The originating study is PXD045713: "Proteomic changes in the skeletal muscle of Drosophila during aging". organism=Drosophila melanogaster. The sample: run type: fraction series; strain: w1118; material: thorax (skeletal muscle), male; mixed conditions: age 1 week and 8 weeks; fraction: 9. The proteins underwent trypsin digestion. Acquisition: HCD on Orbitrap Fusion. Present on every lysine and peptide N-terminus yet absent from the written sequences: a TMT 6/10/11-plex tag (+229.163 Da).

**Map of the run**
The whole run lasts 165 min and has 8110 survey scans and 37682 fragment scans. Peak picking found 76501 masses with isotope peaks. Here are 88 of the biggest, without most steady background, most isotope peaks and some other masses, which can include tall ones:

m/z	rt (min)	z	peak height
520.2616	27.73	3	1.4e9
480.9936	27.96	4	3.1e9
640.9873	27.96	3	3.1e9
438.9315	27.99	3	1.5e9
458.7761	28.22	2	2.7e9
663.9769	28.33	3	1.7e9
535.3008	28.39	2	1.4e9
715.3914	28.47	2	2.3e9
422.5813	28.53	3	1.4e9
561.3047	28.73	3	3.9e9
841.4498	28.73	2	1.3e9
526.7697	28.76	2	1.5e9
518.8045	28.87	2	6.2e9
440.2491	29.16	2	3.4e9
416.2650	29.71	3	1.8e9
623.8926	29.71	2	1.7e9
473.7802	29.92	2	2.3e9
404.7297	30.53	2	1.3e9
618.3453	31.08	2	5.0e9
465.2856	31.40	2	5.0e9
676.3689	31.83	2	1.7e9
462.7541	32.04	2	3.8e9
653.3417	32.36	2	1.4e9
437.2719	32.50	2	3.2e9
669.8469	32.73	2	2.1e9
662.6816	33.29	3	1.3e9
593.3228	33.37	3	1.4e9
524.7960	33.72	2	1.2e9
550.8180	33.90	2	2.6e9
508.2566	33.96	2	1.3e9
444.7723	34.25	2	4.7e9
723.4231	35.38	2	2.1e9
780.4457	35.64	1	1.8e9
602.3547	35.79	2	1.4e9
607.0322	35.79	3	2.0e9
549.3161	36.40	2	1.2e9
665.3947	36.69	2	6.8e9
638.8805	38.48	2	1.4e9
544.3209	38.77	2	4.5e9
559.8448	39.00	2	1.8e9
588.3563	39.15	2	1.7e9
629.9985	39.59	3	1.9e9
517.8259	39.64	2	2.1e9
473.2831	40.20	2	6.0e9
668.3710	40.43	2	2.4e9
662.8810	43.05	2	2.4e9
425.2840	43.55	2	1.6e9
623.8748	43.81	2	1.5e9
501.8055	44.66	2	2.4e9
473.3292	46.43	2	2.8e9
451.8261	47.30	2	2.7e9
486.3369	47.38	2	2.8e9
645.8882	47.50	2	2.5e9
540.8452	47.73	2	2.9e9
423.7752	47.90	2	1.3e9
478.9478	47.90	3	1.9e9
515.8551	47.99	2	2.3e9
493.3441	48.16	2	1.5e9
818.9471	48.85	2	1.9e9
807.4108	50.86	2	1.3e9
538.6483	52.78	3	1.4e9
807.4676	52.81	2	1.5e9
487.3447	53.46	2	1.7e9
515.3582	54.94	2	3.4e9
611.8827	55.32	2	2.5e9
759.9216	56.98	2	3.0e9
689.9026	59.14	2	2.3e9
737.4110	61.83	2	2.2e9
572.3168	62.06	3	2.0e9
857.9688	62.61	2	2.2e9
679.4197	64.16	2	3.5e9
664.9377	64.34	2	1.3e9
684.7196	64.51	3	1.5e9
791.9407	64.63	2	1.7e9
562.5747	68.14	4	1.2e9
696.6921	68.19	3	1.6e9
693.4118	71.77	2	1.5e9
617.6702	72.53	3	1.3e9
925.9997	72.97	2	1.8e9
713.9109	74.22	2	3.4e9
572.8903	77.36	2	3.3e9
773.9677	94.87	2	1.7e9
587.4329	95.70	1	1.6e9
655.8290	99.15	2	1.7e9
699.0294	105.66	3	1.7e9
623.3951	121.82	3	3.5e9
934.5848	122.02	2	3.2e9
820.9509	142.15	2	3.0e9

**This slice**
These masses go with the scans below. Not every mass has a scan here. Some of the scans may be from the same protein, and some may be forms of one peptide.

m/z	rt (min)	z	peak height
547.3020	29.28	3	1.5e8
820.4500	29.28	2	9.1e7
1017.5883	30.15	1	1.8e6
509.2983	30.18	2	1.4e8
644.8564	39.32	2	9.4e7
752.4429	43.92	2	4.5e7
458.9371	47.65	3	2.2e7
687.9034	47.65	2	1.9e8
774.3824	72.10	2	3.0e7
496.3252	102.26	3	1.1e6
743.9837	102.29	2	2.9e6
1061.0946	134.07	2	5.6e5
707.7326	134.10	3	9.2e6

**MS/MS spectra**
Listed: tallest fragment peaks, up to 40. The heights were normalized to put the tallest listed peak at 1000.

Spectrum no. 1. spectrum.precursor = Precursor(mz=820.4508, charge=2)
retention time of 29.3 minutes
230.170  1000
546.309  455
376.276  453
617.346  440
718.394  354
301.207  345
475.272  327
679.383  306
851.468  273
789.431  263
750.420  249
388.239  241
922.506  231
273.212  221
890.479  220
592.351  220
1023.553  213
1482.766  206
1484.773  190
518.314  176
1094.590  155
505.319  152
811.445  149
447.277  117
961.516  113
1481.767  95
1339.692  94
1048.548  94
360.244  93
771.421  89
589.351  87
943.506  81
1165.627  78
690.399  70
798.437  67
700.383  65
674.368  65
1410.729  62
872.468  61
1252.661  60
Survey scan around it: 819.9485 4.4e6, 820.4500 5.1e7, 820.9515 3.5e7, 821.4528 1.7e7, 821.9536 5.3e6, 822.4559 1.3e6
Sequences that fit:
1. ASSAATATASSEK, probability 99%
From: Mitochondrial proton/calcium exchanger protein (Letm1, P91927)
Annotated peaks:
| m/z | ion |
|---|---|
| 230.170 | cleaved tag |
| 273.212 | a_1 |
| 301.207 | b_1 |
| 360.244 | a_2 |
| 376.276 | y_1 |
| 388.239 | b_2 |
| 447.277 | a_3 |
| 475.272 | b_3 |
| 505.319 | y_2 |
| 518.314 | a_4 |
| 546.309 | b_4 |
| 589.351 | a_5 |
| 592.351 | y_3 |
| 617.346 | b_5 |
| 679.383 | y_4 |
| 690.399 | a_6 |
| 700.383 | b_6-H2O |
| 718.394 | b_6 |
| 750.420 | y_5 |
| 771.421 | b_7-H2O |
| 789.431 | b_7 |
| 811.445 | parent-H2O²⁺ |
| 851.468 | y_6 |
| 872.468 | b_8-H2O |
| 890.479 | b_8 |
| 922.506 | y_7 |
| 943.506 | b_9-H2O |
| 961.516 | b_9 |
| 1023.553 | y_8 |
| 1048.548 | b_10 |
| 1094.590 | y_9 |
| 1165.627 | y_10 |
| 1252.661 | y_11 |
| 1339.692 | y_12 |

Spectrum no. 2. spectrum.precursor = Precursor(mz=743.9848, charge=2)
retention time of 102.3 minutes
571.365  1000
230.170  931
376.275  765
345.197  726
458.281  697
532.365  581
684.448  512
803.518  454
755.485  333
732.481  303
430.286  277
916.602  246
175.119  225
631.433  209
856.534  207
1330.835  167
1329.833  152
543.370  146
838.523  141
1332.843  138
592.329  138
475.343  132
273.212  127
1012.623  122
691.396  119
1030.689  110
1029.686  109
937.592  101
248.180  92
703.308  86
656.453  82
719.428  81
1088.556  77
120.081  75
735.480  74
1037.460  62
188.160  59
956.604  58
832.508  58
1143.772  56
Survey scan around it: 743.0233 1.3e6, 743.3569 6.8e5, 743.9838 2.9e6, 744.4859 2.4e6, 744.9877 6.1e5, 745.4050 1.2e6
Sequences that fit:
1. DLLIATVGVK, probability 99%
From: Protein windbeutel (wbl, O44342)
Annotated peaks:
| m/z | ion |
|---|---|
| 230.170 | cleaved tag |
| 345.197 | b_1 |
| 376.275 | y_1 |
| 430.286 | a_2 |
| 458.281 | b_2 |
| 475.343 | y_2 |
| 532.365 | y_3 |
| 543.370 | a_3 |
| 571.365 | b_3 |
| 631.433 | y_4 |
| 656.453 | a_4 |
| 684.448 | b_4 |
| 732.481 | y_5 |
| 755.485 | b_5 |
| 803.518 | y_6 |
| 838.523 | b_6-H2O |
| 856.534 | b_6 |
| 916.602 | y_7 |
| 937.592 | b_7-H2O |
| 1012.623 | b_8 |
| 1029.686 | y_8 |
| 1030.689 | y_8+i |

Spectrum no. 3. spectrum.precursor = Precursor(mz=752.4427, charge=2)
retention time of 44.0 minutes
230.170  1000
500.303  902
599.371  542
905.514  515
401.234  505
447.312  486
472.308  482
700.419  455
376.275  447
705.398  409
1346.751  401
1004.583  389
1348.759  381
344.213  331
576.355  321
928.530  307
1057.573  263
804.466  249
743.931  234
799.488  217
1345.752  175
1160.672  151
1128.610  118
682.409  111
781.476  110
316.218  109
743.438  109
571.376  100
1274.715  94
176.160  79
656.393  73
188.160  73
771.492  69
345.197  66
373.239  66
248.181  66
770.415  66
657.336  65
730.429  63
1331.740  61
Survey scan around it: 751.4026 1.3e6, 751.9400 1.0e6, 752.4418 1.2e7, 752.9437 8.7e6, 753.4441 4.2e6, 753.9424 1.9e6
Sequences that fit:
1. NGVVTVEEAK, probability 99%
From: Glucosidase 2 subunit beta (GCS2beta, Q9VJD1)
Annotated peaks:
| m/z | ion |
|---|---|
| 230.170 | cleaved tag |
| 316.218 | a_1 |
| 344.213 | b_1 |
| 373.239 | a_2 |
| 376.275 | y_1 |
| 401.234 | b_2 |
| 447.312 | y_2 |
| 472.308 | a_3 |
| 500.303 | b_3 |
| 571.376 | a_4 |
| 576.355 | y_3 |
| 599.371 | b_4 |
| 682.409 | b_5-H2O |
| 700.419 | b_5 |
| 705.398 | y_4 |
| 743.438 | parent-H2O²⁺ |
| 743.931 | parent-NH3²⁺ |
| 771.492 | a_6 |
| 781.476 | b_6-H2O |
| 799.488 | b_6 |
| 804.466 | y_5 |
| 905.514 | y_6 |
| 928.530 | b_7 |
| 1004.583 | y_7 |
| 1057.573 | b_8 |
| 1128.610 | b_9 |
| 1160.672 | y_9 |

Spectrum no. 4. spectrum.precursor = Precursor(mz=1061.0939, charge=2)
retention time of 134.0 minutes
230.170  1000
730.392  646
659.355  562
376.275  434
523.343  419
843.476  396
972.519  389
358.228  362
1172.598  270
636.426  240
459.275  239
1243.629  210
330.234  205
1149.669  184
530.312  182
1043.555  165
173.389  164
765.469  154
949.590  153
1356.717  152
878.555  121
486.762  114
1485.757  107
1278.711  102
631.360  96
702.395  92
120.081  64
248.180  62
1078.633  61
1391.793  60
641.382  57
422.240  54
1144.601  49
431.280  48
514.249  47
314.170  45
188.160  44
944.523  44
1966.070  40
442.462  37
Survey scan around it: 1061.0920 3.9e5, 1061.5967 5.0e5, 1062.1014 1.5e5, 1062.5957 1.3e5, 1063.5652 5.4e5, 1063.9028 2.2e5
Sequences that fit:
1. QTAEALEAEAIEIFK, probability 99%
From: Glucosidase 2 subunit beta (GCS2beta, Q9VJD1)
Annotated peaks:
| m/z | ion |
|---|---|
| 120.081 | imm. F |
| 230.170 | cleaved tag |
| 314.170 | internal EAL |
| 330.234 | a_1 |
| 358.228 | b_1 |
| 376.275 | y_1 |
| 431.280 | a_2 |
| 459.275 | b_2 |
| 523.343 | y_2 |
| 530.312 | b_3 |
| 631.360 | a_4 |
| 636.426 | y_3 |
| 659.355 | b_4 |
| 702.395 | a_5 |
| 730.392 | b_5 |
| 765.469 | y_4 |
| 843.476 | b_6 |
| 878.555 | y_5 |
| 944.523 | a_7 |
| 949.590 | y_6 |
| 972.519 | b_7 |
| 1043.555 | b_8 |
| 1078.633 | y_7 |
| 1144.601 | a_9 |
| 1149.669 | y_8 |
| 1172.598 | b_9 |
| 1243.629 | b_10 |
| 1278.711 | y_9 |
| 1356.717 | b_11 |
| 1391.793 | y_10 |
| 1485.757 | b_12 |

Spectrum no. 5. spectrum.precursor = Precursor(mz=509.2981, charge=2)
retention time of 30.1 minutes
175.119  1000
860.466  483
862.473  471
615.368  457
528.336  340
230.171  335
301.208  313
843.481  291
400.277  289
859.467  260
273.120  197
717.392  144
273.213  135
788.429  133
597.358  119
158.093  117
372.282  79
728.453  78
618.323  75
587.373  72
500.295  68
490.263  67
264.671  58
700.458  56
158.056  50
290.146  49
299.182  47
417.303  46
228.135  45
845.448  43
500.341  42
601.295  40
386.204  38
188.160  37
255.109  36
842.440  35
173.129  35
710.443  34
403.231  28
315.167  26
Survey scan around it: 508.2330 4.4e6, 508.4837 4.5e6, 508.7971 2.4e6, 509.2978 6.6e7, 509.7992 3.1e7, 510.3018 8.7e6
Sequences that fit:
1. AVQSIDR, probability 99%
From: Mitochondrial proton/calcium exchanger protein (Letm1, P91927)
Annotated peaks:
| m/z | ion |
|---|---|
| 158.093 | y_1-NH3 |
| 175.119 | y_1 |
| 228.135 | internal VQ |
| 230.171 | cleaved tag |
| 273.120 | y_2-NH3 |
| 273.213 | a_1 |
| 290.146 | y_2 |
| 301.208 | b_1 |
| 315.167 | internal VQS |
| 372.282 | a_2 |
| 386.204 | y_3-NH3 |
| 400.277 | b_2 |
| 403.231 | y_3 |
| 490.263 | y_4 |
| 500.295 | parent-H2O²⁺ |
| 500.341 | a_3 |
| 528.336 | b_3 |
| 587.373 | a_4 |
| 597.358 | b_4-H2O |
| 601.295 | y_5-NH3 |
| 615.368 | b_4 |
| 618.323 | y_5 |
| 700.458 | a_5 |
| 710.443 | b_5-H2O |
| 717.392 | y_6 |
| 728.453 | b_5 |
| 843.481 | b_6 |

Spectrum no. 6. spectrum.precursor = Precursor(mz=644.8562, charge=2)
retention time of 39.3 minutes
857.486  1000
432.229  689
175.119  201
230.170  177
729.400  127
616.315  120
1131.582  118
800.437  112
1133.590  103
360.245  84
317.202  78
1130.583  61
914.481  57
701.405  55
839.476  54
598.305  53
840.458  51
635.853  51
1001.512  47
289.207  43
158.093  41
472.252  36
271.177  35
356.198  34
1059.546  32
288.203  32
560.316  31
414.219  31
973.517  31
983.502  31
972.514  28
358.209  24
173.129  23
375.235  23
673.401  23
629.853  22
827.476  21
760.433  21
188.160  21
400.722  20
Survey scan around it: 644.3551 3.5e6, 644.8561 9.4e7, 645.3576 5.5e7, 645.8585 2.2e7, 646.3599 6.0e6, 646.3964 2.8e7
Sequences that fit:
1. SDPSLANSLR, probability 99%
From: Cardio acceleratory peptide 2b (Capa, Q9NIP6)
Annotated peaks:
| m/z | ion |
|---|---|
| 158.093 | y_1-NH3 |
| 175.119 | y_1 |
| 230.170 | cleaved tag |
| 271.177 | y_2-NH3 |
| 288.203 | y_2 |
| 289.207 | a_1 |
| 317.202 | b_1 |
| 358.209 | y_3-NH3 |
| 375.235 | y_3 |
| 414.219 | b_2-H2O |
| 432.229 | b_2 |
| 472.252 | y_4-NH3 |
| 560.316 | y_5 |
| 598.305 | b_4-H2O |
| 616.315 | b_4 |
| 635.853 | parent-H2O²⁺ |
| 673.401 | y_6 |
| 701.405 | a_5 |
| 729.400 | b_5 |
| 760.433 | y_7 |
| 800.437 | b_6 |
| 839.476 | y_8-H2O |
| 840.458 | y_8-NH3 |
| 857.486 | y_8 |
| 914.481 | b_7 |
| 972.514 | y_9 |
| 973.517 | a_8 |
| 983.502 | b_8-H2O |
| 1001.512 | b_8 |

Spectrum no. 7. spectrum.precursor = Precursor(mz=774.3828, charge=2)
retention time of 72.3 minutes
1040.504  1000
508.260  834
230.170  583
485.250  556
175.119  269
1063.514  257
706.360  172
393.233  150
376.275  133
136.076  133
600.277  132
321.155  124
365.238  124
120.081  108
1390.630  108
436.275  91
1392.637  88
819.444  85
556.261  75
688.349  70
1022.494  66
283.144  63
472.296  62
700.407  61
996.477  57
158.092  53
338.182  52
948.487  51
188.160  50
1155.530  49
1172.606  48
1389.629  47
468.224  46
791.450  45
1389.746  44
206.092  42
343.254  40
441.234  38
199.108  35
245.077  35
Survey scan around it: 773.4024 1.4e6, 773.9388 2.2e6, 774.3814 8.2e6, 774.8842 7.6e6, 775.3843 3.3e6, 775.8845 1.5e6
Sequences that fit:
1. YDPTIEDFYR, probability 99%
From: small monomeric GTPase (Rap2l, O96692)
Annotated peaks:
| m/z | ion |
|---|---|
| 120.081 | imm. F |
| 136.076 | imm. Y |
| 158.092 | y_1-NH3 |
| 175.119 | y_1 |
| 199.108 | internal PT |
| 230.170 | cleaved tag |
| 245.077 | internal ED |
| 321.155 | y_2-NH3 |
| 338.182 | y_2 |
| 365.238 | a_1 |
| 393.233 | b_1 |
| 441.234 | internal PTIE |
| 468.224 | y_3-NH3 |
| 485.250 | y_3 |
| 508.260 | b_2 |
| 556.261 | internal PTIED |
| 600.277 | y_4 |
| 688.349 | b_4-H2O |
| 706.360 | b_4 |
| 791.450 | a_5 |
| 819.444 | b_5 |
| 948.487 | b_6 |
| 1022.494 | y_8-H2O |
| 1040.504 | y_8 |
| 1063.514 | b_7 |
| 1155.530 | y_9 |

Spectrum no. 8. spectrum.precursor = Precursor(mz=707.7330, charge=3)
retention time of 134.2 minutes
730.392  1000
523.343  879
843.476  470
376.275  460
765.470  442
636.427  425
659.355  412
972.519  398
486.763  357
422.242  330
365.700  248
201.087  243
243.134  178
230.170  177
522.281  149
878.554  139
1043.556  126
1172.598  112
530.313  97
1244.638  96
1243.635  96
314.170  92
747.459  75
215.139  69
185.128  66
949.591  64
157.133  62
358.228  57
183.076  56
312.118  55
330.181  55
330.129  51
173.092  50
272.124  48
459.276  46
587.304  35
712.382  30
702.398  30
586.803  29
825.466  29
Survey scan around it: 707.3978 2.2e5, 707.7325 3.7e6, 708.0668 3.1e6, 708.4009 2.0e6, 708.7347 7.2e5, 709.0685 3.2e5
Same neutral mass as scan 4, at another charge and at about the same time. The peaks in common include scan 4's b_9, b_10, y_1, y_2, y_3, y_4, y_5 and y_6.
Sequences that fit:
1. QTAEALEAEAIEIFK, probability 99%
From: Glucosidase 2 subunit beta (GCS2beta, Q9VJD1)
Annotated peaks:
| m/z | ion |
|---|---|
| 157.133 | internal AL-CO |
| 173.092 | internal TA |
| 183.076 | internal AE-H2O |
| 185.128 | internal AL |
| 201.087 | internal AE |
| 215.139 | internal LE-CO |
| 230.170 | cleaved tag |
| 243.134 | internal LE |
| 272.124 | internal AEA |
| 312.118 | internal EAE-H2O |
| 314.170 | internal EAL |
| 330.129 | internal EAE |
| 358.228 | b_1 |
| 376.275 | y_1 |
| 459.276 | b_2 |
| 523.343 | y_2 |
| 530.313 | b_3 |
| 636.427 | y_3 |
| 659.355 | b_4 |
| 702.398 | a_5 |
| 712.382 | b_5-H2O |
| 730.392 | b_5 |
| 747.459 | y_4-H2O |
| 765.470 | y_4 |
| 825.466 | b_6-H2O |
| 843.476 | b_6 |
| 878.554 | y_5 |
| 949.591 | y_6 |
| 972.519 | b_7 |
| 1043.556 | b_8 |
| 1172.598 | b_9 |
| 1243.635 | b_10 |
| 1244.638 | b_10+i |

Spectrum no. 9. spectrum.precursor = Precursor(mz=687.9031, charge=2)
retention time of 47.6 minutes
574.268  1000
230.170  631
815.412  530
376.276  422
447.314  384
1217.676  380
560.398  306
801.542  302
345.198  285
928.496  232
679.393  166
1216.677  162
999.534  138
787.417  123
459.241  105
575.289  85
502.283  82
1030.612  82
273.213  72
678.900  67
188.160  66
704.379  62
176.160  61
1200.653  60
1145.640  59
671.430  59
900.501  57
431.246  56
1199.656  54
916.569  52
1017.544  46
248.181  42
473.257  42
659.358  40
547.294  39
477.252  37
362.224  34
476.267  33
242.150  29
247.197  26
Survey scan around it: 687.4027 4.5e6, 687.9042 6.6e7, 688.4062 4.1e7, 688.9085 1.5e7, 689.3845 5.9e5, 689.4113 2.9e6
Sequences that fit:
1. DNDLQLAK, probability 99%
From: Carboxylic ester hydrolase (GH05741, Q9Y141)
Annotated peaks:
| m/z | ion |
|---|---|
| 230.170 | cleaved tag |
| 242.150 | internal LQ |
| 345.198 | b_1 |
| 376.276 | y_1 |
| 431.246 | a_2 |
| 447.314 | y_2 |
| 459.241 | b_2 |
| 560.398 | y_3 |
| 574.268 | b_3 |
| 671.430 | y_4-NH3 |
| 678.900 | parent-H2O²⁺ |
| 679.393 | parent-NH3²⁺ |
| 787.417 | a_5 |
| 801.542 | y_5 |
| 815.412 | b_5 |
| 900.501 | a_6 |
| 916.569 | y_6 |
| 928.496 | b_6 |
| 999.534 | b_7 |
| 1030.612 | y_7 |

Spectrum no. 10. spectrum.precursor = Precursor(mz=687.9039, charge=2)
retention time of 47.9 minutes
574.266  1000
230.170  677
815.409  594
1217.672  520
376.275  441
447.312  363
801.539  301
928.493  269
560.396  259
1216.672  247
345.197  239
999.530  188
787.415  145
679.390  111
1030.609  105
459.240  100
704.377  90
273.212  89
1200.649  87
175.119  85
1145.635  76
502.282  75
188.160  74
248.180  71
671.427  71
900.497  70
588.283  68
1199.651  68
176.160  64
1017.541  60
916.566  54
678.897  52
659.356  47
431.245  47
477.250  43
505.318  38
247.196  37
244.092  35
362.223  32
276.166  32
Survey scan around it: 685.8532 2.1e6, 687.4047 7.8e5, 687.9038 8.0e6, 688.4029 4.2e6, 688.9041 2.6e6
Same precursor as scan 9 and at about the same time. Recurring here: scan 9's b_6, b_7, y_1, y_2, y_3, y_5, y_6 and y_7.
Sequences that fit:
1. DNDLQLAK, probability 99%
From: Carboxylic ester hydrolase (GH05741, Q9Y141)
Annotated peaks:
| m/z | ion |
|---|---|
| 230.170 | cleaved tag |
| 345.197 | b_1 |
| 376.275 | y_1 |
| 431.245 | a_2 |
| 447.312 | y_2 |
| 459.240 | b_2 |
| 560.396 | y_3 |
| 574.266 | b_3 |
| 671.427 | y_4-NH3 |
| 678.897 | parent-H2O²⁺ |
| 679.390 | parent-NH3²⁺ |
| 787.415 | a_5 |
| 801.539 | y_5 |
| 815.409 | b_5 |
| 900.497 | a_6 |
| 916.566 | y_6 |
| 928.493 | b_6 |
| 999.530 | b_7 |
| 1030.609 | y_7 |

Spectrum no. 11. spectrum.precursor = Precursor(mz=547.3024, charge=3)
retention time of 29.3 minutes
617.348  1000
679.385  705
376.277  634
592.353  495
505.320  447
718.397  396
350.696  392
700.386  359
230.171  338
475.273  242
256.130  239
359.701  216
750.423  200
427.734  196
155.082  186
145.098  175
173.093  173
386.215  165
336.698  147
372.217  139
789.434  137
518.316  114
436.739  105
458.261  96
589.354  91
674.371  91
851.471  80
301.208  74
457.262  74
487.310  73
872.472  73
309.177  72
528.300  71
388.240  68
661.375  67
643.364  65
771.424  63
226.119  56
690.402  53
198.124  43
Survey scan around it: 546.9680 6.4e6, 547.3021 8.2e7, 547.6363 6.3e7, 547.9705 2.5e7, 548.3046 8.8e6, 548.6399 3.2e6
The same neutral mass as scan 1, in a different charge state and at about the same time. Recurring here: scan 1's b_6, b_7, y_1, y_2, y_3, y_4, y_5 and y_6.
Sequences that fit:
1. ASSAATATASSEK, probability 99%
From: Mitochondrial proton/calcium exchanger protein (Letm1, P91927)
Annotated peaks:
| m/z | ion |
|---|---|
| 145.098 | internal AT-CO |
| 155.082 | internal AT-H2O |
| 173.093 | internal AT |
| 230.171 | cleaved tag |
| 301.208 | b_1 |
| 376.277 | y_1 |
| 388.240 | b_2 |
| 457.262 | b_3-H2O |
| 475.273 | b_3 |
| 487.310 | y_2-H2O |
| 505.320 | y_2 |
| 528.300 | b_4-H2O |
| 589.354 | a_5 |
| 592.353 | y_3 |
| 617.348 | b_5 |
| 661.375 | y_4-H2O |
| 679.385 | y_4 |
| 690.402 | a_6 |
| 700.386 | b_6-H2O |
| 718.397 | b_6 |
| 750.423 | y_5 |
| 771.424 | b_7-H2O |
| 789.434 | b_7 |
| 851.471 | y_6 |
| 872.472 | b_8-H2O |

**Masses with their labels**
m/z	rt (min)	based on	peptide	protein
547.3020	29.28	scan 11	ASSAATATASSEK	Letm1
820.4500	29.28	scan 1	ASSAATATASSEK	Letm1
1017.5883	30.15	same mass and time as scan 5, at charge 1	AVQSIDR	Letm1
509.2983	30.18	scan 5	AVQSIDR	Letm1
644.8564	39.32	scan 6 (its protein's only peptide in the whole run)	SDPSLANSLR	Capa (rests on one peptide)
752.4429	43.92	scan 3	NGVVTVEEAK	GCS2beta
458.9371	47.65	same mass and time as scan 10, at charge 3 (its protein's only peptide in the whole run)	DNDLQLAK	Carboxylic ester hydrolase (Q9Y141) (rests on one peptide)
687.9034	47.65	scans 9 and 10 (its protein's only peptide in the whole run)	DNDLQLAK	Carboxylic ester hydrolase (Q9Y141) (rests on one peptide)
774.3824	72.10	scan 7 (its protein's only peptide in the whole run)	YDPTIEDFYR	Rap2l (rests on one peptide)
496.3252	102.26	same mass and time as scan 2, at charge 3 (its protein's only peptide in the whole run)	DLLIATVGVK	wbl (rests on one peptide)
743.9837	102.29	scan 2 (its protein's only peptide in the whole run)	DLLIATVGVK	wbl (rests on one peptide)
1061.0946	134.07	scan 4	QTAEALEAEAIEIFK	GCS2beta
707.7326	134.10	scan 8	QTAEALEAEAIEIFK	GCS2beta

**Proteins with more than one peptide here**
- Scans 1, 5 and 11: 2 peptides of Mitochondrial proton/calcium exchanger protein (Letm1, P91927). These scans cover residues 134-146 and 715-721 of its 1013 residues.
- Scans 3, 4 and 8: 2 peptides of Glucosidase 2 subunit beta (GCS2beta, Q9VJD1). These scans cover residues 195-209 and 264-273 of its 548 residues.